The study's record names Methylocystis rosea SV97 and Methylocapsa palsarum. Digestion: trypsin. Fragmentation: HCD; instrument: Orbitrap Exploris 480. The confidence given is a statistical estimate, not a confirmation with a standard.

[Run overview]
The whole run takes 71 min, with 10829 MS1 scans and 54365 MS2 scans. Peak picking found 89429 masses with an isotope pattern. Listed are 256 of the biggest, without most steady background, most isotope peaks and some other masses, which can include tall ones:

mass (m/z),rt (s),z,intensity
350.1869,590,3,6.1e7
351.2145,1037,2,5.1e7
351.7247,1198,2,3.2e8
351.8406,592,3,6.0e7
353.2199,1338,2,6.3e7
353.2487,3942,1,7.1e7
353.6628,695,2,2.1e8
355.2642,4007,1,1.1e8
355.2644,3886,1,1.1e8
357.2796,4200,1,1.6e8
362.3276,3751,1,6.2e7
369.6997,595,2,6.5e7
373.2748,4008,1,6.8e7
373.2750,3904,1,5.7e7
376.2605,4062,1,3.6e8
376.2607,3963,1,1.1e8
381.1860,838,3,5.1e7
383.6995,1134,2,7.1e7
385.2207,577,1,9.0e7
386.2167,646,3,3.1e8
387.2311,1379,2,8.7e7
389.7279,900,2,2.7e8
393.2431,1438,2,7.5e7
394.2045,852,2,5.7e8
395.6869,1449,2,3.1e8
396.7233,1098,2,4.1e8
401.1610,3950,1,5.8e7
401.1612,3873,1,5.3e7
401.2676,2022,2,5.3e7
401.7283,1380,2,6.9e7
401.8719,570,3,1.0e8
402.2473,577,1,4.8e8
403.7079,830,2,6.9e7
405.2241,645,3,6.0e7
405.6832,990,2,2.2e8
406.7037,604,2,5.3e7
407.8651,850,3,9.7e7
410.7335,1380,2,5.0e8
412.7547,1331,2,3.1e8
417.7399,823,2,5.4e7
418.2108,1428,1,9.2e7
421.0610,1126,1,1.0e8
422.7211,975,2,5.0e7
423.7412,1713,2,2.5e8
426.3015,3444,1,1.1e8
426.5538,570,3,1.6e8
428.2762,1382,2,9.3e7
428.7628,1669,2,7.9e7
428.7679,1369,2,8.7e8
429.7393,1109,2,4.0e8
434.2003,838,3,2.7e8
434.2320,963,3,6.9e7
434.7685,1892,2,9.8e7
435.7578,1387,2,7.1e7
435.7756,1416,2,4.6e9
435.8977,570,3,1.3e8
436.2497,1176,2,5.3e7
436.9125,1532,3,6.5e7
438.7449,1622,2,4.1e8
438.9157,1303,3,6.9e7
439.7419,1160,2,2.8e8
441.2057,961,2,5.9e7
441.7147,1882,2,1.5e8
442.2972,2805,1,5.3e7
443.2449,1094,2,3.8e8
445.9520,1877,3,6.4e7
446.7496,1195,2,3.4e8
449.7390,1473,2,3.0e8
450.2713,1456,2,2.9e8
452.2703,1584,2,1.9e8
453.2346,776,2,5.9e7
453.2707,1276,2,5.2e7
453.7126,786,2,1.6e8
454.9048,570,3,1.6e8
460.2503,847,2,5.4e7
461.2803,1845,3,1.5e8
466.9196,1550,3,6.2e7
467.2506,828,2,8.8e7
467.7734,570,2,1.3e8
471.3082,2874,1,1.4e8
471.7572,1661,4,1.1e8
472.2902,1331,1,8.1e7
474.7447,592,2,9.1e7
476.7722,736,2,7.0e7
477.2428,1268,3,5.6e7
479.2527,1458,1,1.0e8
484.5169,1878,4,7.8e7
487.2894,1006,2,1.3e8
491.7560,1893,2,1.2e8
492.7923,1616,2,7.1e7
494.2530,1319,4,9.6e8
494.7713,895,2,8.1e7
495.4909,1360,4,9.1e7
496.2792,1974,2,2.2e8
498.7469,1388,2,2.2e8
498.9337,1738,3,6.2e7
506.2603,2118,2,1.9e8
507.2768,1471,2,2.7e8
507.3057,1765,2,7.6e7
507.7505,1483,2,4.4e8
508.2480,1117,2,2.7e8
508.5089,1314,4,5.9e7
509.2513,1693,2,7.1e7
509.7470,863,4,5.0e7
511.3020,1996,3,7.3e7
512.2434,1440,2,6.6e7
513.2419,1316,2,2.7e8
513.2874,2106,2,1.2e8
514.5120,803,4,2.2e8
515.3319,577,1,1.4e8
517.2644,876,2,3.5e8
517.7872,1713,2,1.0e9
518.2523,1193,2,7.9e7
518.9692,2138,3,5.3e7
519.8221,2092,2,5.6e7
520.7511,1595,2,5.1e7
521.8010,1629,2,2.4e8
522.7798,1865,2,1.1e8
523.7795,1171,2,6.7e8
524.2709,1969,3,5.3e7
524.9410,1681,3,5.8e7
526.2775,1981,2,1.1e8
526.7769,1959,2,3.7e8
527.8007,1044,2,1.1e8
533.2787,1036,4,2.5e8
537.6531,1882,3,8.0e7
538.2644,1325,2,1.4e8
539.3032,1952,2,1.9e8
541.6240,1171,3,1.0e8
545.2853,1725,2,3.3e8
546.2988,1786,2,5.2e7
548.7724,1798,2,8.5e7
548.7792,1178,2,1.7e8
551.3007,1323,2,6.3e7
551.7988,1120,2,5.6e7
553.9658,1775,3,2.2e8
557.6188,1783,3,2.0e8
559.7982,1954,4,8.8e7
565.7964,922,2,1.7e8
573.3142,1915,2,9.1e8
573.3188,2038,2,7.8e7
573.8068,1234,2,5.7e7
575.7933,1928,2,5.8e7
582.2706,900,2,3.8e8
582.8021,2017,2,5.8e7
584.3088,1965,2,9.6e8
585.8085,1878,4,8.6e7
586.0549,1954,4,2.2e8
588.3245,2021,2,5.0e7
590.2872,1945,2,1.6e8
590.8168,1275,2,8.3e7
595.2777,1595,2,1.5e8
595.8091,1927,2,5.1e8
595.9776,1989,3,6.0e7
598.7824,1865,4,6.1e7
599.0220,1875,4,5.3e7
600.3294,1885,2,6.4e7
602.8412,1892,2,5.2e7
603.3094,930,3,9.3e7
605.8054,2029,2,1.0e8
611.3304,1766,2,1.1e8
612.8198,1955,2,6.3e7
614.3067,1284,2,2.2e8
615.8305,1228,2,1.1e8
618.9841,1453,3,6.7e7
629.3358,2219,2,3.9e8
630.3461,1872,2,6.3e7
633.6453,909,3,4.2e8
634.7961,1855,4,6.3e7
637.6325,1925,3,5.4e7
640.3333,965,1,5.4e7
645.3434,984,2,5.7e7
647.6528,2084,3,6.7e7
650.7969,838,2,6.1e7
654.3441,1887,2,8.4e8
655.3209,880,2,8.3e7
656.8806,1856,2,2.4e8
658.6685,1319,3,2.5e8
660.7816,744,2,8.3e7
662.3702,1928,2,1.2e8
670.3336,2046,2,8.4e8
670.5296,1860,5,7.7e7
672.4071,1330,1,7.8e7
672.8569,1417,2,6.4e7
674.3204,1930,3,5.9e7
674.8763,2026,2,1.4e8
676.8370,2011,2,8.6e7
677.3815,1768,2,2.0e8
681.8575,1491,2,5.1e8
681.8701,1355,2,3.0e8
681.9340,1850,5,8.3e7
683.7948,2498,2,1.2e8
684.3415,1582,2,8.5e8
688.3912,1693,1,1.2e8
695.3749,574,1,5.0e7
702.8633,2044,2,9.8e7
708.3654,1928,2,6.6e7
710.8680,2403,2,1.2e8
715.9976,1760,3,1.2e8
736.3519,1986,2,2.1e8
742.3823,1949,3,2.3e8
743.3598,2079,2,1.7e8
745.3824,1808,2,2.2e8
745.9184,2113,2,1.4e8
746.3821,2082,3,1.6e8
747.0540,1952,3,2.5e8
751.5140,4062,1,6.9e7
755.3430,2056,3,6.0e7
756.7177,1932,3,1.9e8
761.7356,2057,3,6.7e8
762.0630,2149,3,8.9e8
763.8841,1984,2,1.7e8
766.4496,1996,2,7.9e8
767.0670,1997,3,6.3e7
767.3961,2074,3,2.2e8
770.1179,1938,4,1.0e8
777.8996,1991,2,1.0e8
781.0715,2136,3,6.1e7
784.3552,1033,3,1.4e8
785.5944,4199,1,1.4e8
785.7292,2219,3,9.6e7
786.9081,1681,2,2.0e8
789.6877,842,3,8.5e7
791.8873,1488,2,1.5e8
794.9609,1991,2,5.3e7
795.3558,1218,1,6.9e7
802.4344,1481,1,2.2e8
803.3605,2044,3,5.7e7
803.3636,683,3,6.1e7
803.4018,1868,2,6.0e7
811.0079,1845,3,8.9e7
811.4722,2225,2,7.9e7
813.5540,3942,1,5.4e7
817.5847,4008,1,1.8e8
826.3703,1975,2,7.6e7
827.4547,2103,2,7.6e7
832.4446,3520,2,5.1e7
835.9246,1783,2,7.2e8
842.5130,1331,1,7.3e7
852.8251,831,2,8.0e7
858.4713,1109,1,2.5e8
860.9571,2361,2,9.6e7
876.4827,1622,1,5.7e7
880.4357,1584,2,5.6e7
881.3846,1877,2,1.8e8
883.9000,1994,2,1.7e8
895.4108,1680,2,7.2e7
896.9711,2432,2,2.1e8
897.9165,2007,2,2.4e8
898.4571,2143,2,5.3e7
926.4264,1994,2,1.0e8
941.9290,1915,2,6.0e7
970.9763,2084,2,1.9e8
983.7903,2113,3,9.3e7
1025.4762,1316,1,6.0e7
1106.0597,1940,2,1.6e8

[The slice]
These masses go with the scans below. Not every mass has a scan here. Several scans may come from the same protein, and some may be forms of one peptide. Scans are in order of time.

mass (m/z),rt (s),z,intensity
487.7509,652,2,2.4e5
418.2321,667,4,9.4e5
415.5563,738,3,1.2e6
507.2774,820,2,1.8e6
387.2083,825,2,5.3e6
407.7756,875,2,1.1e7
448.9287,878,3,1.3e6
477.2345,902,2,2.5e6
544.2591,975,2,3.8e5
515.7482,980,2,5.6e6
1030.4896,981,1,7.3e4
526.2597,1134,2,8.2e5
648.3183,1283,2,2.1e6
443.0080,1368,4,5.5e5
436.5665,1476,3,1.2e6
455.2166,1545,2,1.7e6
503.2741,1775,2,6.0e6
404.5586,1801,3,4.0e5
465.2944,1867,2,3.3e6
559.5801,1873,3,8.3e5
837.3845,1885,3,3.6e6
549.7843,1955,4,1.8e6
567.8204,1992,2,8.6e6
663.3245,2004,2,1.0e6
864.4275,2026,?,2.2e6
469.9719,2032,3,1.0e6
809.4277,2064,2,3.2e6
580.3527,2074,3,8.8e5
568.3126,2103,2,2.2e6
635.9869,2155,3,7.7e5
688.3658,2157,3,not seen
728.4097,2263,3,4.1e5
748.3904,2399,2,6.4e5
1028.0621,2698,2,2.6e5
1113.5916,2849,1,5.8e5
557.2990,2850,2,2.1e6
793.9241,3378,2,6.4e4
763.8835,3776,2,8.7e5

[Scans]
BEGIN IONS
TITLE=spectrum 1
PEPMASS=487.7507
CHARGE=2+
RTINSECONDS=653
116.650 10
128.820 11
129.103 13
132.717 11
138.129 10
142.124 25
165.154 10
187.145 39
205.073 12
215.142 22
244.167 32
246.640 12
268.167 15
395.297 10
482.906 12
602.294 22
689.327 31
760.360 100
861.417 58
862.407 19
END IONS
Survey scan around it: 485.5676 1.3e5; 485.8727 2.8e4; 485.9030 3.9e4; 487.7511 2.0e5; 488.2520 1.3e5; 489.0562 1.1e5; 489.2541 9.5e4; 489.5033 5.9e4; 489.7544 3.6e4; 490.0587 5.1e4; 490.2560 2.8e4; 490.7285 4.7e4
Peaks accounted for: y7 760.360, y8 861.417, a2 187.145, y6 689.327, b2 215.142, y5 602.294, b3-H2O 268.167
Best candidate: ITASNPSER (good, 90%)
Source protein: DNA polymerase I (polA, A0A1I3XKA2)

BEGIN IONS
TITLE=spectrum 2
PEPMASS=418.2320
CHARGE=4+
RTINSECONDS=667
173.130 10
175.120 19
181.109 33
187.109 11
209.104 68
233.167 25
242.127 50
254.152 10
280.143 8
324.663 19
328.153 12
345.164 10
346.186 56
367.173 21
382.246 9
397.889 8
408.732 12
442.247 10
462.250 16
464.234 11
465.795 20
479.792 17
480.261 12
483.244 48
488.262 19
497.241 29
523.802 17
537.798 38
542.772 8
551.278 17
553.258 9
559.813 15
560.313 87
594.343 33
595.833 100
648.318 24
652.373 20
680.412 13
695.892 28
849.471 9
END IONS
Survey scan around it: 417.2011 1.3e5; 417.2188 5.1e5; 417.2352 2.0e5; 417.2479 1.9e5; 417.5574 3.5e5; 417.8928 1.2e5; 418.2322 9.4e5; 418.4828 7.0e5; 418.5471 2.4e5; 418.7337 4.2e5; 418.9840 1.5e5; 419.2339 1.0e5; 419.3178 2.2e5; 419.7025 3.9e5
Peaks accounted for: y12^2 595.833, y11^2 560.313, b2 209.104, y3 346.186, y4^2 242.127, y4 483.244, b12^2 537.798, a2 181.109, b13^2 594.343, y14^2 695.892, b4 367.173, y13^2 652.373, b11^2 488.262, y1 175.120, b5-H2O 462.250, b5 480.261, int PGV 254.152, b14^3 442.247, y8 849.471, b3 280.143
Best candidate: HAASLAGGRPGVLHGNR (firm, 99%)
Source protein: Tryptophan synthase beta chain (trpB, A0A1I3ZPG3)

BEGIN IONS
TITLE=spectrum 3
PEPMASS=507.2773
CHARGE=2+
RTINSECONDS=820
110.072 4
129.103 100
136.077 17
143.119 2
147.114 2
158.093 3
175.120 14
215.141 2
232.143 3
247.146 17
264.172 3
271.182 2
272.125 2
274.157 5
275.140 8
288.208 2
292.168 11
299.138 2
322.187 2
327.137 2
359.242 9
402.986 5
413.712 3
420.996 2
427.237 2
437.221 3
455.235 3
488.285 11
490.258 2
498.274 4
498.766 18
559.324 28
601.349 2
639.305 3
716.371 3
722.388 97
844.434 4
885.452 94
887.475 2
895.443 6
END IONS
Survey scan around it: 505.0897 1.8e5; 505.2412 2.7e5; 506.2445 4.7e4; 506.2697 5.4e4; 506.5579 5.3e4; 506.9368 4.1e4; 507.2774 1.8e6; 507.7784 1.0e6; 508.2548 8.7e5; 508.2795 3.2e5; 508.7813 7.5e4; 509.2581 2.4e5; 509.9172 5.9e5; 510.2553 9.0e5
Peaks accounted for: y6 722.388, y7 885.452, y5 559.324, p-NH3^2 498.766, immonium Y 136.077, y1 175.120, b2 292.168, y4 488.285, y3 359.242, b2-NH3 275.140, b2-H2O 274.157, p-H2O^2 498.274, b3-H2O 437.221, y1-NH3 158.093, a2 264.172, b3 455.235, int YY 327.137, int YY-CO 299.138, y2-NH3 271.182, y2 288.208, int AEA 272.125, a3 427.237
Best candidate: KYYAEAIR (firm, 99%)
Source protein: Small ribosomal subunit protein uS4 (rpsD, A0A1I4B272)

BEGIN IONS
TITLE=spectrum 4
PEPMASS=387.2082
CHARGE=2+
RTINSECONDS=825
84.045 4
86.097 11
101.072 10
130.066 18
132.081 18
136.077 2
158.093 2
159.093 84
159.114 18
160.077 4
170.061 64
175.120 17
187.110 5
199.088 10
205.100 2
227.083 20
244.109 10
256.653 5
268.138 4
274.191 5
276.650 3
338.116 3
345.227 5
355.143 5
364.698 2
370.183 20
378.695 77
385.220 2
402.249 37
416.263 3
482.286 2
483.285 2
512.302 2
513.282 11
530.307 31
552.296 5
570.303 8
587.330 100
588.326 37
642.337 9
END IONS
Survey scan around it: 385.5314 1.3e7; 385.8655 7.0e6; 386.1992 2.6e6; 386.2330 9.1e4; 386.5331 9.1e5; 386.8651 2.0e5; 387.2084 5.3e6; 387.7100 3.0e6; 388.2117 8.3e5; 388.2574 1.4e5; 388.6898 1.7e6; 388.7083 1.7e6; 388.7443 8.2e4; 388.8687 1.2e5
Peaks accounted for: y6 587.330, immonium W 159.093, p-NH3^2 378.695, y4 402.249, y5 530.307, y1 175.120, y5-NH3 513.282, b2 244.109, immonium Q 101.072, y6-NH3 570.303, b3-NH3 355.143, y3 345.227, immonium Q-NH3 84.045, y1-NH3 158.093, y4-NH3 385.220
Best candidate: WGQGVAR (good, 95%)
Source protein: Modulator of FtsH protease (SAMN05444581_106110, A0A1I3YQN8)

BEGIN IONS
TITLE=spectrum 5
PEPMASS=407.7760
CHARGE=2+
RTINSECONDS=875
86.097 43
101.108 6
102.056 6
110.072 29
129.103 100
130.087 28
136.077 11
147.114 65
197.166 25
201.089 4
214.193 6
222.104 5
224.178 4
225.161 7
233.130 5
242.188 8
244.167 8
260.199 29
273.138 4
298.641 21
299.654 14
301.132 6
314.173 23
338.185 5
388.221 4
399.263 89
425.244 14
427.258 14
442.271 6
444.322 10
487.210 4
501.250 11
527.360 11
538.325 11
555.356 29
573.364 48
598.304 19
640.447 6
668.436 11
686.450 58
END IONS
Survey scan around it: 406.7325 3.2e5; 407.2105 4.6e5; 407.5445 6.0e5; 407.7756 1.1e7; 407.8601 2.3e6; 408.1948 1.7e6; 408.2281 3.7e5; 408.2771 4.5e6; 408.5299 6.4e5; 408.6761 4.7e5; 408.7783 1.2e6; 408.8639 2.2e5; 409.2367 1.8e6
Peaks accounted for: y1-H2O 129.103, p-NH3^2 399.263, y1 147.114, y6 686.450, y5 573.364, immonium L/I 86.097, b5 555.356, y2 260.199, y1-NH3 130.087, int IEA 314.173, b4-NH3 425.244, int IEAI 427.258, b6 668.436, a5 527.360, b5-NH3 538.325, y4 444.322, b2 242.188, b2-NH3 225.161, b4 442.271, a1 101.108, immonium E 102.056, a6 640.447, a2 214.193, b2-H2O 224.178, int EA 201.089
Best candidate: KIEAIIK (good, 95%); else KIEALLK (speculative, 5%)
Source protein: Nitrogen regulatory protein P-II (SAMN05444581_102242, A0A1I3X143)

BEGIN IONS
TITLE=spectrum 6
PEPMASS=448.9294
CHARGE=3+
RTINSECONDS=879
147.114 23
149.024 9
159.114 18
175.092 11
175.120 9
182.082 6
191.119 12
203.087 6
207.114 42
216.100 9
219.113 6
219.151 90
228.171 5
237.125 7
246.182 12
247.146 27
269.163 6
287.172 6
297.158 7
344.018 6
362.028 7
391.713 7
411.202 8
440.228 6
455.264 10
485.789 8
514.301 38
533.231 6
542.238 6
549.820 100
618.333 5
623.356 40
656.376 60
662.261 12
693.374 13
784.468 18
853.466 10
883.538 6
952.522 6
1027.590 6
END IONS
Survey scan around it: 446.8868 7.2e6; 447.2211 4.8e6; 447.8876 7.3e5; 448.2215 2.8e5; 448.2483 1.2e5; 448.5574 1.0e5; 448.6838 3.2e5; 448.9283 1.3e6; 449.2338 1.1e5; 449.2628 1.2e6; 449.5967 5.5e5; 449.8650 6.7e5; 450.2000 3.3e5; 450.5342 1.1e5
Peaks accounted for: y11^2 549.820, a2 219.151, y6 656.376, y12^2 623.356, y10^2 514.301, b2 247.146, y1 147.114, y3^2 159.114, y7 784.468, y2 246.182, int FA-CO 191.119, int AGS 216.100, y9^2 485.789, int PNQA 411.202, y8 883.538, y10 1027.590, int FA 219.113, y2-H2O 228.171
Best candidate: VFAGSVKPNQAVK (firm, 99%)
Source protein: Large ribosomal subunit assembly factor BipA (typA, A0ABX6EGF6, Methylocystis rosea)

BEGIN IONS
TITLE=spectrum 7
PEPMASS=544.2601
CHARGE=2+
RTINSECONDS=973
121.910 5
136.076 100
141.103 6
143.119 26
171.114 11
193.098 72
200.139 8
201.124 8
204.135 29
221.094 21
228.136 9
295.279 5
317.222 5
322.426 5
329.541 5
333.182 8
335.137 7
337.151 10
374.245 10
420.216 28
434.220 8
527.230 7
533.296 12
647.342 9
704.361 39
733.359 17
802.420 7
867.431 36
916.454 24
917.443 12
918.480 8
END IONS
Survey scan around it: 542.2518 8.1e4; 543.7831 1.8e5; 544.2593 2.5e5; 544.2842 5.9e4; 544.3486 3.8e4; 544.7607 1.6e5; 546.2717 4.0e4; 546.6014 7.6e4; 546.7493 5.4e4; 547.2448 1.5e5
Peaks accounted for: immonium Y 136.076, a2 193.098, y6 704.361, y7 867.431, y1 204.135, y3 420.216, b2 221.094, y4 533.296, y5 647.342, int NI 228.136, y2 333.182, y7^2 434.220, int IS 201.124, int NI-CO 200.139, int YGN 335.137
Best candidate: GYYGNISEK(cam) (fair, 65%); else GYYGNISE(cam)K (speculative, 10%); else something else (speculative, 25%)
Source protein: Small ribosomal subunit protein uS4 (rpsD, A0A1I4B272), if the peptide is right

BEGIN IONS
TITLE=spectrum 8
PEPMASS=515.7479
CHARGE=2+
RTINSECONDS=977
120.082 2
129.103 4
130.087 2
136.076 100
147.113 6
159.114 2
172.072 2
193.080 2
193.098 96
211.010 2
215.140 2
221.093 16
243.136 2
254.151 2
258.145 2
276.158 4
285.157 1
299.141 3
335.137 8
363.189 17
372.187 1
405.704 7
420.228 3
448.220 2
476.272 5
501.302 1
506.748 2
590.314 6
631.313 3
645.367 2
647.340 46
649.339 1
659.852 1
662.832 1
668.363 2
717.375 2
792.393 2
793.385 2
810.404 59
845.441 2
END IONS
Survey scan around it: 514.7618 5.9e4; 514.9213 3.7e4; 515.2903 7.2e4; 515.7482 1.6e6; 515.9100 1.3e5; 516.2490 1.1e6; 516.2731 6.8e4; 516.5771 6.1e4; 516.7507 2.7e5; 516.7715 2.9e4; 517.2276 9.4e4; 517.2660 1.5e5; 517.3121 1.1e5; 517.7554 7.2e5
Peaks accounted for: immonium Y 136.076, a2 193.098, y7 810.404, y6 647.340, y3 363.189, b2 221.093, int YGN 335.137, y7^2 405.704, y5 590.314, y1 147.113, y4 476.272, y1-H2O 129.103, y2 276.158, y7-NH3 793.385, y2-H2O 258.145, y7-H2O 792.393, int GN 172.072, int YGNI 448.220, p-H2O^2 506.748, y1-NH3 130.087, int GNI 285.157, int GNIS 372.187
Best candidate: GYYGNISEK (firm, 99%)
Source protein: Small ribosomal subunit protein uS4 (rpsD, A0A1I4B272)

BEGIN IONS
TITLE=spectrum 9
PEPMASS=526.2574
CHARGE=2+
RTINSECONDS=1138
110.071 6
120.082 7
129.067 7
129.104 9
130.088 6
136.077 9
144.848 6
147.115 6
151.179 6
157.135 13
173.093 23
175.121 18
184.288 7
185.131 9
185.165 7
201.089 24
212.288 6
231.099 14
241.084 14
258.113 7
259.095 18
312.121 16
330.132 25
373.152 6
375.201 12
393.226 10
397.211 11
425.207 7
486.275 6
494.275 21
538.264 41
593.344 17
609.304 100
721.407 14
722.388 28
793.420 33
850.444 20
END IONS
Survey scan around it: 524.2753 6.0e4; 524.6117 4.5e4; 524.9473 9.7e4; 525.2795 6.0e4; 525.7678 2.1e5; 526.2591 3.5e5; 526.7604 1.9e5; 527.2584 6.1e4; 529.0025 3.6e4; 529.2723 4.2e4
Peaks accounted for: y5 609.304, y4 538.264, y7 793.420, y6 722.388, b3 330.132, int EA 201.089, int EA-CO 173.093, b2 259.095, y1 175.121, b3-H2O 312.121, a2 231.099, b2-H2O 241.084, int AI-CO 157.135, y3 375.201, int AI 185.131, immonium Y 136.077, b4-H2O 425.207
Best candidate: EEAIAYAER (firm, 99%)
Source protein: ETC complex I subunit (EHO51_07040, A0A3G8M3J5, Methylocystis rosea)

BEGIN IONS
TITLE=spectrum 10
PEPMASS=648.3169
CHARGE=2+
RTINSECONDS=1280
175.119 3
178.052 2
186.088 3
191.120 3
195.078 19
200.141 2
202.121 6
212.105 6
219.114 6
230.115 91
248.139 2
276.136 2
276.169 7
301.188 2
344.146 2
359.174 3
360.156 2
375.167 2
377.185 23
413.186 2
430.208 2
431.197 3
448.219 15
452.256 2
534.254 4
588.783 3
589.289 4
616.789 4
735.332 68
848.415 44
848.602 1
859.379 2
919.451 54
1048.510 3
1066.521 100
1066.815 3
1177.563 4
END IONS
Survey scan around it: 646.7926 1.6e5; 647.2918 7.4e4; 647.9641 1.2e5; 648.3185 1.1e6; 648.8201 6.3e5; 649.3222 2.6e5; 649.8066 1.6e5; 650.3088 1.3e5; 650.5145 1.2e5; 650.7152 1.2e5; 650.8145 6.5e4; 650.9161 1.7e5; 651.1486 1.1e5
Peaks accounted for: y9 1066.521, b2 230.115, y6 735.332, y8 919.451, y7 848.415, b3 377.185, b4 448.219, y2 276.169, a2 202.121, b2-H2O 212.105, int FA 219.114, y10-H2O^2 isotope 589.289, y4 534.254, y10-NH3 1177.563, y1 175.119, b4-NH3 431.197, b3-H2O 359.174, y10-H2O^2 588.783, int FA-CO 191.120, y9-H2O 1048.510, int QF 276.136, int QF-CO 248.139, b3-NH3 360.156, b4-H2O 430.208
Best candidate: TQFAISNEETR (firm, 99%)
Source protein: Beta sliding clamp (SAMN05444581_109152, A0A1I4A8T2)

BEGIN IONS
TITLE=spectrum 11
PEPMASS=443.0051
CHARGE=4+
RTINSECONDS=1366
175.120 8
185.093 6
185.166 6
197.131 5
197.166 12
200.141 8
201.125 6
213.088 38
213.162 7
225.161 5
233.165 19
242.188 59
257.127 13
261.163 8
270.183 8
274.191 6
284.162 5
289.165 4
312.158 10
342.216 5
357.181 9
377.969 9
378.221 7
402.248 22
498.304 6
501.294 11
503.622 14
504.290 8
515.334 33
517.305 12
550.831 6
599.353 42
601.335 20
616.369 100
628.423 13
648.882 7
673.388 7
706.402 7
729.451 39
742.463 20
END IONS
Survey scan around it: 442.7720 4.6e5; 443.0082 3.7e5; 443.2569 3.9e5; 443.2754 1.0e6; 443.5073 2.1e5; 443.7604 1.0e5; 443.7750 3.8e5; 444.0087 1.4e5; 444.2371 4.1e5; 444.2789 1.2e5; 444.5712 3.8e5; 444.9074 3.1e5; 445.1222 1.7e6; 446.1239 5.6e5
Peaks accounted for: y10^2 599.353, y5 601.335, a2 233.165, y13^3 503.622, y8^2 501.294, int PDV 312.158, y13^4 377.969, b2 261.163, y1 175.120, y4 504.290, y11^2 648.882, y13^4 isotope 378.221, y12^2 706.402, y2 274.191, y9^2 550.831, int SKK(cam)P 498.304, int PVS 284.162
Best candidate: IFPDVPVSKK(cam)PTEVR (tentative, 40%); else IFPDVPVSK(cam)KPTEVR (speculative, 30%); else something else (speculative, 30%)
Source protein: Large ribosomal subunit protein uL16 (rplP, A0A1I3YBU2), if the peptide is right

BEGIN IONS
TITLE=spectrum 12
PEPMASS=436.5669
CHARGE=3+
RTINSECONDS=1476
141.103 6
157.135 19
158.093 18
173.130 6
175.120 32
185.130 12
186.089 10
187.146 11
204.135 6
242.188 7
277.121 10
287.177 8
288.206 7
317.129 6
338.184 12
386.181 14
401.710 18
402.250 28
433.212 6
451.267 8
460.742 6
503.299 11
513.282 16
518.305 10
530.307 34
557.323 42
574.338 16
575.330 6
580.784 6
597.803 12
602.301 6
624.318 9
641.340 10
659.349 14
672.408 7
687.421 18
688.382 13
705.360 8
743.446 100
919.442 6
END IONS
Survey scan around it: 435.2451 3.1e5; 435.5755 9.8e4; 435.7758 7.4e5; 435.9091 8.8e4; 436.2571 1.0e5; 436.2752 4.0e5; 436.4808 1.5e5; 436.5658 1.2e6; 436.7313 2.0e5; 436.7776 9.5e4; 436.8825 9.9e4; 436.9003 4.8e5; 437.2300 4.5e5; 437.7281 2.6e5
Peaks accounted for: y4 530.307, y1 175.120, y3 402.250, y1-NH3 158.093, y4-NH3 513.282, y5 659.349, y9^2 597.803, y5-H2O 641.340, b4 518.305, b2 242.188, y2 288.206, y7 919.442
Best candidate: IKFEMEQNLR (firm, 99%)
Source protein: Keratin, type I cytoskeletal 9 (KRT9, P35527, Homo sapiens) (or a close relative), a common contaminant

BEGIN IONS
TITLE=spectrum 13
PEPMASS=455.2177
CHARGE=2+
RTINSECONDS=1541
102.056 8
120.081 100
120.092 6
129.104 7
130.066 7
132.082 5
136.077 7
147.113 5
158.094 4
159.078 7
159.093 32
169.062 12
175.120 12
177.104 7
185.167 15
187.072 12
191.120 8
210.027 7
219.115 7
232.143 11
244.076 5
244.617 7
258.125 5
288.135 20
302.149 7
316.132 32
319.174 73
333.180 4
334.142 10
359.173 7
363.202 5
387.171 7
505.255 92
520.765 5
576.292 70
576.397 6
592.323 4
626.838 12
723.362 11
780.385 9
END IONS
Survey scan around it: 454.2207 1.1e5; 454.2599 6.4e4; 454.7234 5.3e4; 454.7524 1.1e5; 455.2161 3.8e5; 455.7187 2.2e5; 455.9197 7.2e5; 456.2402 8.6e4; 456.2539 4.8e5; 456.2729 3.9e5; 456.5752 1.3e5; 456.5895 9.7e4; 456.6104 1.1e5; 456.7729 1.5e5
Peaks accounted for: immonium F 120.081, y4 505.255, y3 319.174, y5 576.292, b3-H2O 316.132, immonium W 159.093, b2 187.072, b2-H2O 169.062, y1 175.120, y6 723.362, y2 232.143, b3 334.142, y7 780.385, int FA-CO 191.120, a1 102.056, a2 159.078, int FA 219.115, b4-H2O 387.171, y4-NH3^2 244.617, y3-NH3 302.149, int AW 258.125, y1-NH3 158.094
Best candidate: EGFAWSGR (firm, 99%)
Source protein: L,D-transpeptidase catalytic domain (SAMN05444581_110113, A0A1I4AJ93)

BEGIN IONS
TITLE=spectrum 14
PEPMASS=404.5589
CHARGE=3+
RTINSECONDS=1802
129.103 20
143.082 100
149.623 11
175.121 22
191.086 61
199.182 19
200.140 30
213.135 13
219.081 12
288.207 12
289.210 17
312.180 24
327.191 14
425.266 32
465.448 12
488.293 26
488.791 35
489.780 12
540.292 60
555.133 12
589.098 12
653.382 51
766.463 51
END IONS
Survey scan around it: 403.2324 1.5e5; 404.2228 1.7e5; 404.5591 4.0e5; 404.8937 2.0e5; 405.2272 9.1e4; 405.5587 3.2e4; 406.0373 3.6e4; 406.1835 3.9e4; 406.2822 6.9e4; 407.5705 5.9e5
Peaks accounted for: a2 191.086, y4 540.292, y5 653.382, y6 766.463, y8-NH3^2 488.791, y3 425.266, y8-H2O^2 488.293, y2 312.180, y1 175.121, y5^2 327.191, y3^2 213.135, b2 219.081
Best candidate: SMQVLLDLHR (firm, 98%)
Source protein: Phosphoribosylglycinamide formyltransferase (purN, A0A1I3XJB7)

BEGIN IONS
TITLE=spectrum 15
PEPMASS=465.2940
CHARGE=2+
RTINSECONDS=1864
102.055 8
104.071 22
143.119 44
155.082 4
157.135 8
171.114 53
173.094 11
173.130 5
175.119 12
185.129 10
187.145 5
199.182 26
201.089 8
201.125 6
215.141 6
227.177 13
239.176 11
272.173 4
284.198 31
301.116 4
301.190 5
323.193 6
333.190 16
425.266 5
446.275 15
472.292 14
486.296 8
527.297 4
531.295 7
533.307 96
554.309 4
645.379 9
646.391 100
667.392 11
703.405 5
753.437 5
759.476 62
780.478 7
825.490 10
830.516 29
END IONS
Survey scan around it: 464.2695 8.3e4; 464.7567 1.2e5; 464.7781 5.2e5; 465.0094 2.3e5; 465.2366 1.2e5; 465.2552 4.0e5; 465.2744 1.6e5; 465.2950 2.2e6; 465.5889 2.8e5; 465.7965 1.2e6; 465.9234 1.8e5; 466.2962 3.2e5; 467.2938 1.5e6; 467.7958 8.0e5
Peaks accounted for: y6 646.391, y5 533.307, y7 759.476, b2 171.114, a2 143.119, b3 284.198, y8 830.516, int IL-CO 199.182, y3 333.190, y4 446.275, int IL 227.177, y1 175.119, int AI 185.129, int AI-CO 157.135, int LS 201.125, int LS-CO 173.130
Best candidate: VAILSLGTR (firm, 99%)
Source protein: 1-deoxy-D-xylulose-5-phosphate synthase (dxs, A0A1I3WSC4)

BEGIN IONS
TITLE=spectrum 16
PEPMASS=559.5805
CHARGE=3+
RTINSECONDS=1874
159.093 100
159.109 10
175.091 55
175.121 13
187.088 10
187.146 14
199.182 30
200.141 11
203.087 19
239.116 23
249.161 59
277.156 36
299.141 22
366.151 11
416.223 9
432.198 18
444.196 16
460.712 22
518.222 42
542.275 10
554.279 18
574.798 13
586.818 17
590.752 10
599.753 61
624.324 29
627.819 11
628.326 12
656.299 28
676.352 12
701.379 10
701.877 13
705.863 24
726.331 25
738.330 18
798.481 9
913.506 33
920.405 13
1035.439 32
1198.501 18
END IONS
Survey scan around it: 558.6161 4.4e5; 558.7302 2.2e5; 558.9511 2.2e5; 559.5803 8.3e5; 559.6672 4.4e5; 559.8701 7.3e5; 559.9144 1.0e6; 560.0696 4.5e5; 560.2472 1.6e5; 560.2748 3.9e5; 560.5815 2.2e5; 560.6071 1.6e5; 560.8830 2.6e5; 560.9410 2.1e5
Peaks accounted for: y10^2 599.753, int YL-CO 249.161, a2 175.091, y9^2 518.222, int YL 277.156, y9 1035.439, y11^2 656.299, y6 726.331, y8^2 460.712, b2 203.087, y7^2 432.198, y10 1198.501, y4 554.279, y1 175.121, y8 920.405, b3 366.151, y10-H2O^2 590.752
Best candidate: AMYLYN(deam)GHGDTMFR (firm, 99%)
Source protein: L,D-transpeptidase catalytic domain (SAMN05444581_110113, A0A1I4AJ93)

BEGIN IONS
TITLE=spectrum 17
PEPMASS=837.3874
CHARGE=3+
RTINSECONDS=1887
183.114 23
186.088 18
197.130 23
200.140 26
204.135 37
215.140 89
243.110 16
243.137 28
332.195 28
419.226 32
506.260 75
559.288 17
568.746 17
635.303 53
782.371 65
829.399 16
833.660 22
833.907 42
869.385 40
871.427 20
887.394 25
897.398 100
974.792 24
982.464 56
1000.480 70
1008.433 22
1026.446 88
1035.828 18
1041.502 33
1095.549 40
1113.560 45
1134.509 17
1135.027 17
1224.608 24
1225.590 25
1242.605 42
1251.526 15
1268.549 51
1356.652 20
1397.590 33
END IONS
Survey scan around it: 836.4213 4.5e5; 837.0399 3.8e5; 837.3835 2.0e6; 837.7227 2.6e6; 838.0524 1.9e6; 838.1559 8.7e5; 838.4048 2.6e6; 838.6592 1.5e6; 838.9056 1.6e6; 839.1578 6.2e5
Peaks accounted for: y9 897.398, a2 215.140, y10 1026.446, y6 506.260, b8 1000.480, y8 782.371, b8-H2O 982.464, y7 635.303, y13 1268.549, b9 1113.560, b10 1242.605, b7-H2O 869.385, b9-H2O 1095.549, y2 204.135, y14 1397.590, y5 419.226, y4 332.195, b2 243.137, b10-NH3 1225.590, b7 887.394, b10-H2O 1224.608, y10-H2O 1008.433, b12 1356.652, int GQ 186.088, y21^2 1134.509, y11-H2O^2 568.746, int GGQ 243.110, y13-NH3 1251.526
Best candidate: EIETYHNLLEGGQEDFESSGAGK (firm, 99%)
Source protein: Keratin, type I cytoskeletal 9 (KRT9, P35527, Homo sapiens) (or a close relative), a common contaminant

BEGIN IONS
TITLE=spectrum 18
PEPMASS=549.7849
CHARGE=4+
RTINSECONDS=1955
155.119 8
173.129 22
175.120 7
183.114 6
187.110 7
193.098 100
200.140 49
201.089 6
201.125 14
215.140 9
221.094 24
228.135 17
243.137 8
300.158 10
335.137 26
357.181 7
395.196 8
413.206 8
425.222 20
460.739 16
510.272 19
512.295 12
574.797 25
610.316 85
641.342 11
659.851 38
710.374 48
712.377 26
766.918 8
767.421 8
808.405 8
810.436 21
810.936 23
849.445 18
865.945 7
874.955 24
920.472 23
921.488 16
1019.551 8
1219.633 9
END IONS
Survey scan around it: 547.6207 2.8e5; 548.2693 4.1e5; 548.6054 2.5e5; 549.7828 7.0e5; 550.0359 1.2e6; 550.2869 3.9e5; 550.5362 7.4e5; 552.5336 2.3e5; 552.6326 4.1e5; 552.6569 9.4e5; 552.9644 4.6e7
Peaks accounted for: a2 193.098, y11^2 610.316, int NI-CO 200.140, y13^2 710.374, y12^2 659.851, y6 712.377, b3 335.137, y10^2 574.797, b2 221.094, y16^2 874.955, y8 920.472, y15^2 isotope 810.936, int SL-CO 173.129, y15^2 810.436, y7^2 425.222, y9^2 510.272, y7 849.445, int NI 228.135, y8^2 460.739, int SL 201.125, y4 512.295, y5 641.342, int VAE 300.158, y11 1219.633, int LT 215.140, y9 1019.551, int IE 243.137, y14^2 isotope 767.421, y14^2 766.918, int NIE 357.181, y1 175.120, y16-H2O^2 865.945, int AE 201.089, int SL-H2O 183.114
Best candidate: GYNIESLTVAEVAHAEHLSR (firm, 99%)
Source protein: Acetolactate synthase small subunit (SAMN05444581_10351, A0A1I3XDK3)

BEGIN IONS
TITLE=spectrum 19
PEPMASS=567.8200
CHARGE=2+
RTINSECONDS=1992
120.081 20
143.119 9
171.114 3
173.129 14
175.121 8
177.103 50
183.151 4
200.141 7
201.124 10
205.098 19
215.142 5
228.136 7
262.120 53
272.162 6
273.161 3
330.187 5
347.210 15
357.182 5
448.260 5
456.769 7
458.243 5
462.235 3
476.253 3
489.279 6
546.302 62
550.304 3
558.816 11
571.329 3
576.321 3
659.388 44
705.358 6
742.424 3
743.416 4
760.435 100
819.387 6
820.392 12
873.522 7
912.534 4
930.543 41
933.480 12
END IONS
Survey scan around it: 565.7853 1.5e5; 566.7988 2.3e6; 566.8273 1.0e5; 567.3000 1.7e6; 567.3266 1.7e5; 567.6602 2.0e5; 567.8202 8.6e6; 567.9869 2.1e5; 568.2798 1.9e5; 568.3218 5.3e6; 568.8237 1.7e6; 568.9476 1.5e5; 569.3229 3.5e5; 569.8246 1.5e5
Peaks accounted for: y7 760.435, y5 546.302, b3 262.120, a2 177.103, y6 659.388, y9 930.543, immonium F 120.081, b2 205.098, int SL-CO 173.129, p-H2O^2 558.816, int SL 201.124, int GL-CO 143.119, y1 175.121, y8 873.522, y9-H2O^2 456.769, int GLT 272.162, y4 489.279, b5-H2O 458.243, a5 448.260, int LT 215.142, y7-NH3 743.416, y9-H2O 912.534, b5 476.253, b6-H2O 571.329, int GL 171.114, y7-H2O 742.424
Best candidate: GFGLTLGNSLR (firm, 99%)
Source protein: DNA-directed RNA polymerase subunit alpha (rpoA, A0A1I3W7T7)

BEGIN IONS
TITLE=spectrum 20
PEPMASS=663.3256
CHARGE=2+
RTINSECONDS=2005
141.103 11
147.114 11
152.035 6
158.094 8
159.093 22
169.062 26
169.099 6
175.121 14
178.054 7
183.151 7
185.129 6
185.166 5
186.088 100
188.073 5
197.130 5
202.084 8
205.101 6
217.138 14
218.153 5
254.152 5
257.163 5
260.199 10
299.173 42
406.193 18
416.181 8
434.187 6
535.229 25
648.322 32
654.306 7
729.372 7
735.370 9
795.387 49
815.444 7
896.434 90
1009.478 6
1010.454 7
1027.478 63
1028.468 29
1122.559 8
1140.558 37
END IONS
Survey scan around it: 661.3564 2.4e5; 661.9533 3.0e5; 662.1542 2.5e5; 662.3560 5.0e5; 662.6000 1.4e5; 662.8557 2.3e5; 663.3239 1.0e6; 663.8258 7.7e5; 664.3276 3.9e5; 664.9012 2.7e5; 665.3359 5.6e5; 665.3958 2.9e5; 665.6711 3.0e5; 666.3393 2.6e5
Peaks accounted for: b2 186.088, y7 896.434, y8 1027.478, y6 795.387, b3 299.173, y9 1140.558, y5 648.322, b2-NH3 169.062, y4 535.229, y3 406.193, y1 175.121, a2 158.094, y9-H2O 1122.559, y8-NH3 1010.454, y8-H2O 1009.478
Best candidate: GQLMTFLEAC(cam)R (firm, 99%)
Source protein: M20/M25/M40 family metallo-hydrolase (F7D13_09590, A0ABX6EIK4, Methylocystis rosea)

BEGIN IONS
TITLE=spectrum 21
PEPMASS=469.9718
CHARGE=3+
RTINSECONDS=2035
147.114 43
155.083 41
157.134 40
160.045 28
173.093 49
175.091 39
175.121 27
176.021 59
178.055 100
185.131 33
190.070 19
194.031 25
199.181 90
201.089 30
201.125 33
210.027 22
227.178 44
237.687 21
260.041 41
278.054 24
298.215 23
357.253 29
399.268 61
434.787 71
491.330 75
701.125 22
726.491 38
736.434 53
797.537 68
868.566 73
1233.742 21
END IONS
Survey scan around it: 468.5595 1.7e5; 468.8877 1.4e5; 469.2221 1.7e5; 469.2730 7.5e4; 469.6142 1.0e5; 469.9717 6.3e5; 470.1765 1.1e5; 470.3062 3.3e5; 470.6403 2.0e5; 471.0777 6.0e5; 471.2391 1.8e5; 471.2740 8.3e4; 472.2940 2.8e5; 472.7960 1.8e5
Peaks accounted for: y9^2 491.330, y8 868.566, y8^2 434.787, y7 797.537, y7^2 399.268, a2 173.093, y1 147.114, y6 726.491, b2 201.089, y3 357.253, int ALL 298.215
Best candidate: EALLLAAAK(cam)LPIK (fair, 70%); else something else (speculative, 30%)
Source protein: Large ribosomal subunit protein uL16 (rplP, A0A1I3YBU2), if the peptide is right

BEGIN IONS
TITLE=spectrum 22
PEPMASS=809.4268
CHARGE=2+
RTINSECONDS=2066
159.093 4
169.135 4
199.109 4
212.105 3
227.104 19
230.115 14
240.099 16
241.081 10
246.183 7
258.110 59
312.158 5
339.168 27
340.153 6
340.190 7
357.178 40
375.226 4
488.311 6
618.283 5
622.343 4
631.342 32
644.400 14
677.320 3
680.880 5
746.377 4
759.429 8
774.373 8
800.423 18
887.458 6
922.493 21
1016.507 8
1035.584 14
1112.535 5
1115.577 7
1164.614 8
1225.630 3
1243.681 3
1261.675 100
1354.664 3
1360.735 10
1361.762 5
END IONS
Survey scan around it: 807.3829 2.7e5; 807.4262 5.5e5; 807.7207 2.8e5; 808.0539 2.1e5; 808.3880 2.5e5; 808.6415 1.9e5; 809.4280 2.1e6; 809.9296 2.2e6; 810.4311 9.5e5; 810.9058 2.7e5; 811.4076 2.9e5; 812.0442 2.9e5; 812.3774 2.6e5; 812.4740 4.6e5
Peaks accounted for: y11 1261.675, b2 258.110, b3 357.178, y11^2 631.342, b3-H2O 339.168, y8 922.493, int PE 227.104, p-H2O^2 800.423, b2-H2O 240.099, a2 230.115, y6 644.400, y9 1035.584, y12 1360.735, b2-NH3 241.081, y7 759.429, y10 1164.614, int PEI 340.190, y2 246.183, b3-NH3 340.153, y4 488.311, int PEIYD 618.283, y12^2 680.880, b10-H2O 1112.535, int PE-CO 199.109, y3 375.226, b12-H2O 1354.664
Best candidate: QEVPEIYDGVIEVK (firm, 99%)
Source protein: Transcription termination/antitermination protein NusA (nusA, A0ABX6EI30, Methylocystis rosea)

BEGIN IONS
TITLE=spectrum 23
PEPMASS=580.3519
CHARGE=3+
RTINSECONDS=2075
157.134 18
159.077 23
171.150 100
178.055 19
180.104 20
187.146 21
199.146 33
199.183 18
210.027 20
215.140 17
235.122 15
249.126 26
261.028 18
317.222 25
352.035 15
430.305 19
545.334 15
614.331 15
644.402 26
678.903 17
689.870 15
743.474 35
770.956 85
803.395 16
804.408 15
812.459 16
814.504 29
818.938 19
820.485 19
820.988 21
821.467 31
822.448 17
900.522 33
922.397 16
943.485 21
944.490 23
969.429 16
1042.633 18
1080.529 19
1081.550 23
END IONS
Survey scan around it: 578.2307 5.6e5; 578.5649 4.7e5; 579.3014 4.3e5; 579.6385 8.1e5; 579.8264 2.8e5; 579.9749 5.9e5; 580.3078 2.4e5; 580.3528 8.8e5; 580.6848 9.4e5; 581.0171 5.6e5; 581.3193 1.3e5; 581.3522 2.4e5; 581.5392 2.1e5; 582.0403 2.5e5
Peaks accounted for: a2 171.150, y14^2 770.956, b2 199.146, y3 317.222, y15^2 isotope 820.988, y4 430.305, y15^2 820.485, y10 1042.633, y12^2 678.903, b7 812.459, y5 545.334
Best candidate: VVAIEK(cam)DVAVIDIGLK (tentative, 45%); else VVAIE(cam)KDVAVIDIGLK (speculative, 25%); else VVAIEKD(cam)VAVIDIGLK (speculative, 5%); else something else (speculative, 25%)
Source protein: 30S ribosomal protein S1 (EHO51_09570, A0A3G8M774, Methylocystis rosea), if the peptide is right

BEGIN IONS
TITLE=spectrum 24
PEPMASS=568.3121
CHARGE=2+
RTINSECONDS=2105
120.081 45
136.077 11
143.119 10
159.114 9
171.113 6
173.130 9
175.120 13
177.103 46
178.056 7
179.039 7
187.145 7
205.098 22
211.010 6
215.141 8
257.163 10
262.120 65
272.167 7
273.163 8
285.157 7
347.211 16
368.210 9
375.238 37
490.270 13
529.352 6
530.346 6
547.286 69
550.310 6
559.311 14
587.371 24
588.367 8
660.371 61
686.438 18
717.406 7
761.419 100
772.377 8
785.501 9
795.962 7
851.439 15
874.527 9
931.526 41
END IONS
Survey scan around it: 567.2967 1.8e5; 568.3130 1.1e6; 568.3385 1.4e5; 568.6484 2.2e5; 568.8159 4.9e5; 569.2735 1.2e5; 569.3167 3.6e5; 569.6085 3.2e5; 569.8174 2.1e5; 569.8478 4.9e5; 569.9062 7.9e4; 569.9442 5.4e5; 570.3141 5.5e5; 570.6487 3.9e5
Compared with scan 19, this peptide measures about 0.98 Da heavier. The peaks in common include that scan's b2, b3 and y1. Moved by the same mass: that scan's y4 to 490.270, y5 to 547.286, y6 to 660.371, y7 to 761.419, y9 to 931.526.
Peaks accounted for: y7 761.419, y5 547.286, b3 262.120, y6 660.371, a2 177.103, immonium F 120.081, y9 931.526, y3 375.238, b2 205.098, p-H2O^2 559.311, y1 175.120, y4 490.270, int GL-CO 143.119, int LT 215.141, int LT-CO 187.145, int GL 171.113
Best candidate: GFGLTLGN(deam)SLR (firm, 99%)
Source protein: DNA-directed RNA polymerase subunit alpha (rpoA, A0A1I3W7T7)

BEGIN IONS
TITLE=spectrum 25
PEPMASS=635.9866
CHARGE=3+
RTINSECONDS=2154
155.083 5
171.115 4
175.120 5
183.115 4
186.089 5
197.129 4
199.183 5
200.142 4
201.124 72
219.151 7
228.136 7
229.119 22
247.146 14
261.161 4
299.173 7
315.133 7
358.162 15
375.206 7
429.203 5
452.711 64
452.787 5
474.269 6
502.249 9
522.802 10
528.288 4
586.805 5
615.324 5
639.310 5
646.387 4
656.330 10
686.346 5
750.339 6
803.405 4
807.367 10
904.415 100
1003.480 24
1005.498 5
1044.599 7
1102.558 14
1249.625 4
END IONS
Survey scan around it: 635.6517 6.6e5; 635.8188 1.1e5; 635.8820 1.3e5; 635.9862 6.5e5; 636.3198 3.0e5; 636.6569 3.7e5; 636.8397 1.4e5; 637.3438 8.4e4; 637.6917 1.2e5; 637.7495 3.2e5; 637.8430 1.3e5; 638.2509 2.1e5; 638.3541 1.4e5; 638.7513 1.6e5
Peaks accounted for: y8 904.415, a2 201.124, y8^2 452.711, y9 1003.480, b2 229.119, b3 358.162, int FV 247.146, y10 1102.558, y7 807.367, b6 656.330, y9^2 502.249, int FV-CO 219.151, int NLF 375.206, int NL 228.136, int ANL 299.173, int EAN 315.133, y6 750.339, int AN 186.089, b4 429.203, y1 175.120, b6-NH3 639.310, int PG 155.083, int LF 261.161, y11 1249.625, int NL-CO 200.142, int VP 197.129, b7 803.405
Best candidate: DLEANLFVVPGSGYHMR with an M+1 precursor (firm, 99%)
Source protein: Acetyl-coenzyme A carboxylase carboxyl transferase subunit beta (accD, A0A1I3ZVF2)

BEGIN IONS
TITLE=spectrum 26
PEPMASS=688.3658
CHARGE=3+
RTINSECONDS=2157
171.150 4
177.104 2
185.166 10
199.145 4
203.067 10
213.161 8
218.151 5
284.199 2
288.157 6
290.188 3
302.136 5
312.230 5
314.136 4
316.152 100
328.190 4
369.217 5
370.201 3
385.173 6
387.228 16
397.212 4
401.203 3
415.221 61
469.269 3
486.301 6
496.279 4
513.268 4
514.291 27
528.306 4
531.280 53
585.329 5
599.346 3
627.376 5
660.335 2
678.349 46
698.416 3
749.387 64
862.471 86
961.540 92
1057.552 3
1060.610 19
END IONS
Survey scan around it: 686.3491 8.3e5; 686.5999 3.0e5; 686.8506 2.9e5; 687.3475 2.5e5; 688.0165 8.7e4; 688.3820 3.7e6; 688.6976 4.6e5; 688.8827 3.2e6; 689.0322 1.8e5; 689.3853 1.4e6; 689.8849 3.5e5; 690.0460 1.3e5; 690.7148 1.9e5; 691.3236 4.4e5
Peaks accounted for: y8 961.540, y7 862.471, y6 749.387, y5 678.349, int VL-CO 185.166, int VL 213.161, y5-H2O 660.335, int VLA 284.199
Best candidate: AVPVGEAM(ox)VAC(cam)VLADQFLR with an M+1 precursor (tentative, 40%); else something else (tentative, 60%)
Source protein: Chorismate synthase (aroC, A0A1I3X3K4), if the peptide is right

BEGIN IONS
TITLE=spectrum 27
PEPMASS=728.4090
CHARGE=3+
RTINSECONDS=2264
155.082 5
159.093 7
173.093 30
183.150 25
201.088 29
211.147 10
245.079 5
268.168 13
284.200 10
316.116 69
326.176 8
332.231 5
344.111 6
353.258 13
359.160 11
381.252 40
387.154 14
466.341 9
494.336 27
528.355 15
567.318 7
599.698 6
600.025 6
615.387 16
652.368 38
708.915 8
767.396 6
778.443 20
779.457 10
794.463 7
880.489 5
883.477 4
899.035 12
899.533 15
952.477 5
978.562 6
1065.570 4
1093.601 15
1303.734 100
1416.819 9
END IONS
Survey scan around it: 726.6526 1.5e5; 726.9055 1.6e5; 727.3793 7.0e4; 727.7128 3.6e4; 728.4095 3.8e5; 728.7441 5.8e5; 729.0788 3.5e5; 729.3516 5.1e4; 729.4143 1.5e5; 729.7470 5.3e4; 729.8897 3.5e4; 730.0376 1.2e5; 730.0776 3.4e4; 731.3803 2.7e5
Peaks accounted for: y11 1303.734, b3 316.116, int PIGL 381.252, y11^2 652.368, a2 173.093, b2 201.088, int PIGLI 494.336, int PI-CO 183.150, y6 778.443, y5 615.387, y16^2 isotope 899.533, y9 1093.601, y4 528.355, b4 387.154, int PIG 268.168, y16^2 899.035, a4 359.160, int PI 211.147, int IGL 284.200, y12 1416.819, y12^2 708.915, y8 978.562, b8 767.396, int ED 245.079, y2 332.231, b9 880.489
Best candidate: AEDAPIGLIPIDSLYSPVK(cam)K (fair, 70%); else AEDAPIGLIPIDSLYSPVKK(cam) (speculative, 5%); else something else (speculative, 25%)
Source protein: DNA-directed RNA polymerase subunit alpha (rpoA, A0A1I3W7T7), if the peptide is right

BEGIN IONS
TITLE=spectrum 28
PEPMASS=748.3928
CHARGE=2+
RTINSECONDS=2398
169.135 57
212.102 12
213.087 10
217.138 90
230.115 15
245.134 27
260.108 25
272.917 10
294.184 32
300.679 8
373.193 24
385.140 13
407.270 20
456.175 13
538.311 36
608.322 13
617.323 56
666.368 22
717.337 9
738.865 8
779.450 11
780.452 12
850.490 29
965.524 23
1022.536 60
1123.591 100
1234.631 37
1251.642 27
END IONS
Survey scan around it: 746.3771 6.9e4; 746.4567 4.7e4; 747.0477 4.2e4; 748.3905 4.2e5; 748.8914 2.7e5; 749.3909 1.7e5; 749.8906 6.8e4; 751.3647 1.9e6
Peaks accounted for: y10 1123.591, a2 217.138, y9 1022.536, y11-H2O^2 617.323, y11-NH3 1234.631, y4 538.311, y2 294.184, y7 850.490, y11 1251.642, b2 245.134, int MQ 260.108, b3 373.193, y8 965.524, y5 666.368, y3 407.270, int QT 230.115, int QT-H2O 212.102, y6 779.450, b7 717.337
Best candidate: LMQTGDALQMLFK (firm, 99%)
Source protein: 3-hydroxyacyl-CoA dehydrogenase / enoyl-CoA hydratase / 3-hydroxybutyryl-CoA epimerase (SAMN05444581_101233, A0A1I3W2A7)

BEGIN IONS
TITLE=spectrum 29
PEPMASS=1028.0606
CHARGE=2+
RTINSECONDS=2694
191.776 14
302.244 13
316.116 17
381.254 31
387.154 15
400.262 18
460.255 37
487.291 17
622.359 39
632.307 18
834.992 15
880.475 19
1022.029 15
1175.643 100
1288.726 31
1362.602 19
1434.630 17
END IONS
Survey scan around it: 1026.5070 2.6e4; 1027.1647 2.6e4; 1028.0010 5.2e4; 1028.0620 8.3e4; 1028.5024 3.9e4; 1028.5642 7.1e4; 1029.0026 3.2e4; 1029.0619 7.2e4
Peaks accounted for: -
Best candidate: unknown

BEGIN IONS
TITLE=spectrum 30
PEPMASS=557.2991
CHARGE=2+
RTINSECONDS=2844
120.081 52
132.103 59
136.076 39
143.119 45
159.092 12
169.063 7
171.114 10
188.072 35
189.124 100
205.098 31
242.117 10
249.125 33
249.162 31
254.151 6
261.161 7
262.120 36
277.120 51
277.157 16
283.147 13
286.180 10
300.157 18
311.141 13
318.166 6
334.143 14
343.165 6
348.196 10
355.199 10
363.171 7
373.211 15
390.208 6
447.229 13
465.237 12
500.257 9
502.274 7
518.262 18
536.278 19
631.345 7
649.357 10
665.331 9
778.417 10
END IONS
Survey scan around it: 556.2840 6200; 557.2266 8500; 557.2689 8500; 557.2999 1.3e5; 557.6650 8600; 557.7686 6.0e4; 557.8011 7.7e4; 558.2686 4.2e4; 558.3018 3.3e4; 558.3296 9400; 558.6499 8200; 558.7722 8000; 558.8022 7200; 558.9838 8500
Peaks accounted for: y2 189.124, y1 132.103, immonium F 120.081, int FE 277.120, immonium Y 136.076, int FE-CO 249.125, a2 249.162, b5 536.278, b5-H2O 518.262, y3-H2O 300.157, b2 277.157, int LSTA 373.211, int FEG 334.143, b4-H2O 447.229, b4 465.237, y2-H2O 171.114, int TAL 286.180, b7-H2O 778.417, b6 649.357, b6-H2O 631.345, int LF 261.161, y3 318.166
Best candidate: YLSTALFEGL (firm, 99%)
Source protein: cysteine synthase (cysK, A0A3G8M5J6, Methylocystis rosea)

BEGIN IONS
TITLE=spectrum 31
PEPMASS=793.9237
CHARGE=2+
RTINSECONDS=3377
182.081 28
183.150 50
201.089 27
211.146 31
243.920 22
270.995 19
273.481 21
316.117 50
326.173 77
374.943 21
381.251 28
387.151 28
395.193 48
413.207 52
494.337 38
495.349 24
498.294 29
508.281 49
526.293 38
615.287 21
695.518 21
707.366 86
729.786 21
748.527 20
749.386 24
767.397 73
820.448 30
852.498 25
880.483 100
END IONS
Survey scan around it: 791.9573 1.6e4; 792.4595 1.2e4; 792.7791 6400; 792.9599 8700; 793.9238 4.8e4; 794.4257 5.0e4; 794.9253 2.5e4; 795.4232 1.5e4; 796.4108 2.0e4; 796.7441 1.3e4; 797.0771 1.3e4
Peaks accounted for: b9 880.483, y6 707.366, int PID 326.173, b8 767.397, int PIDS 413.207, b3 316.117, int PI-CO 183.150, int PIGLI 494.337, int PIDSL 526.293, int PI 211.146, y7 820.448, int PIGL 381.251, b4 387.151, y1 182.081, b2 201.089, b8-H2O 749.386
Best candidate: AEDAPIGLIPIDSLY (good, 90%)
Source protein: DNA-directed RNA polymerase subunit alpha (rpoA, A0A1I3W7T7)

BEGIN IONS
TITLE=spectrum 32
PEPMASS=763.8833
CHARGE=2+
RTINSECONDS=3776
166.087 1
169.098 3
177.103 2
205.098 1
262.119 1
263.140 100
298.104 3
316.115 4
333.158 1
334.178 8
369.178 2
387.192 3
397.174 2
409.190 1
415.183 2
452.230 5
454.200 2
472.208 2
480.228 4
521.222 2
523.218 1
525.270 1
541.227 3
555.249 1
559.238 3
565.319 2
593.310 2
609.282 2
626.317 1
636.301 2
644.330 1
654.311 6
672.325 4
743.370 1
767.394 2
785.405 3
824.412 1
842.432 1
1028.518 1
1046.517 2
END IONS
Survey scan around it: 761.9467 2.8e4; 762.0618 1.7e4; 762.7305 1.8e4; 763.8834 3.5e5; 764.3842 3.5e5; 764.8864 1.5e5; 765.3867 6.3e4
Peaks accounted for: y2 263.140, y3 334.178, b7-H2O 654.311, b3 316.115, b7 672.325, b3-H2O 298.104, b6 559.238, int AP 169.098, b8 785.405, b6-H2O 541.227, a4 387.192, b5-H2O 454.200, b11 1046.517, b5 472.208, b8-H2O 767.394, b4 415.183, b4-H2O 397.174, int GF-CO 177.103, y1 166.087, int GFGF 409.190, b9 842.432, int GF 205.098, a7 644.330, int GFG 262.119, b9-H2O 824.412, b11-H2O 1028.518
Best candidate: EADVGSIIGFGFAPF (tentative, 50%); else EADVGSILGFGFAPF (tentative, 50%)
Source protein: 3-hydroxyacyl-CoA dehydrogenase / enoyl-CoA hydratase / 3-hydroxybutyryl-CoA epimerase (SAMN05444581_101233, A0A1I3W2A7)

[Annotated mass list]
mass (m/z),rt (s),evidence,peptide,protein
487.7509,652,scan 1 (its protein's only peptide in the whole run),ITASNPSER,polA (rests on one peptide)
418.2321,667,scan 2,HAASLAGGRPGVLHGNR,trpB
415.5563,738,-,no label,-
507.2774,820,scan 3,KYYAEAIR,rpsD
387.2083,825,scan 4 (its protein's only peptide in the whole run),WGQGVAR,Modulator of FtsH protease (A0A1I3YQN8) (rests on one peptide)
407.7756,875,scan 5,KIEAIIK,Nitrogen regulatory protein P-II (A0A1I3X143)
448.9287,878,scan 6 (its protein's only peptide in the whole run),VFAGSVKPNQAVK,typA (rests on one peptide)
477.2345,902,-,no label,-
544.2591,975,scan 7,GYYGNISEK(cam) (uncertain),"rpsD, if the peptide is right"
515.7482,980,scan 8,GYYGNISEK,rpsD
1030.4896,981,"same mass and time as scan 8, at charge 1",GYYGNISEK,rpsD
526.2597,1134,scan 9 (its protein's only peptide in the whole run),EEAIAYAER,ETC complex I subunit (A0A3G8M3J5) (rests on one peptide)
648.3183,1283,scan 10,TQFAISNEETR,Beta sliding clamp (A0A1I4A8T2)
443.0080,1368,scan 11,IFPDVPVSKK(cam)PTEVR (only a guess),"rplP, if the peptide is right"
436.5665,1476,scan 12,IKFEMEQNLR,"KRT9 of Homo sapiens (or a close relative), a contaminant"
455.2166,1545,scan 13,EGFAWSGR,"L,D-transpeptidase catalytic domain (A0A1I4AJ93)"
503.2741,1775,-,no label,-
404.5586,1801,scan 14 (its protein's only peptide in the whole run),SMQVLLDLHR,purN (rests on one peptide)
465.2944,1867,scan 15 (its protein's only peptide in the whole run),VAILSLGTR,dxs (rests on one peptide)
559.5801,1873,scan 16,AMYLYN(deam)GHGDTMFR,"L,D-transpeptidase catalytic domain (A0A1I4AJ93)"
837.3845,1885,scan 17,EIETYHNLLEGGQEDFESSGAGK,"KRT9 of Homo sapiens (or a close relative), a contaminant"
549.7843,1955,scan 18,GYNIESLTVAEVAHAEHLSR,Acetolactate synthase small subunit (A0A1I3XDK3)
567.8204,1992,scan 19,GFGLTLGNSLR,rpoA
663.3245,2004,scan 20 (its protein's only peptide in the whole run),GQLMTFLEAC(cam)R,M20/M25/M40 family metallo-hydrolase (A0ABX6EIK4) (rests on one peptide)
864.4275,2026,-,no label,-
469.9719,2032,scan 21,EALLLAAAK(cam)LPIK (uncertain),"rplP, if the peptide is right"
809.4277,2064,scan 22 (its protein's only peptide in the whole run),QEVPEIYDGVIEVK,nusA (rests on one peptide)
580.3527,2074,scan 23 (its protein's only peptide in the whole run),VVAIEK(cam)DVAVIDIGLK (only a guess),"30S ribosomal protein S1 (A0A3G8M774), if the peptide is right (rests on one peptide)"
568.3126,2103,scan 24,GFGLTLGN(deam)SLR,rpoA
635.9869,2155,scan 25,DLEANLFVVPGSGYHMR with an M+1 precursor,accD
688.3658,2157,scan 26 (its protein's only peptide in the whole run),AVPVGEAM(ox)VAC(cam)VLADQFLR with an M+1 precursor (only a guess),"aroC, if the peptide is right (rests on one peptide)"
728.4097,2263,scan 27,AEDAPIGLIPIDSLYSPVK(cam)K (uncertain),"rpoA, if the peptide is right"
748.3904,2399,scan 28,LMQTGDALQMLFK,3-hydroxyacyl-CoA dehydrogenase / enoyl-CoA hydratase / 3-hydroxybutyryl-CoA epimerase (A0A1I3W2A7)
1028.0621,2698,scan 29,no label,-
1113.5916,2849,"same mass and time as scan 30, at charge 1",YLSTALFEGL,cysK
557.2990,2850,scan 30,YLSTALFEGL,cysK
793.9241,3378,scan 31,AEDAPIGLIPIDSLY,rpoA
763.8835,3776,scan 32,EADVGSIIGFGFAPF (I or L uncertain),3-hydroxyacyl-CoA dehydrogenase / enoyl-CoA hydratase / 3-hydroxybutyryl-CoA epimerase (A0A1I3W2A7)

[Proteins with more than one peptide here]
- Scans 3 and 8: 2 peptides of Small ribosomal subunit protein uS4 (rpsD, A0A1I4B272). These scans cover residues 60-68 and 72-79 of its 205 residues. Scan 7 may belong here too.
- Scans 12 and 17: 2 peptides of Keratin, type I cytoskeletal 9 (KRT9, P35527, Homo sapiens), a common contaminant. These scans cover residues 241-250 and 450-472 of its 623 residues.
- Scans 13 and 16: 2 peptides of L,D-transpeptidase catalytic domain (SAMN05444581_110113, A0A1I4AJ93). These scans cover residues 99-106 and 147-160 of its 202 residues.
- Scans 19, 24 and 31: 2 peptides of DNA-directed RNA polymerase subunit alpha (rpoA, A0A1I3W7T7). These scans cover residues 37-47 and 162-176 of its 338 residues. Scan 27 may belong here too.
- Scans 28 and 32: 2 peptides of 3-hydroxyacyl-CoA dehydrogenase / enoyl-CoA hydratase / 3-hydroxybutyryl-CoA epimerase (SAMN05444581_101233, A0A1I3W2A7). These scans cover residues 170-182 and 663-677 of its 733 residues.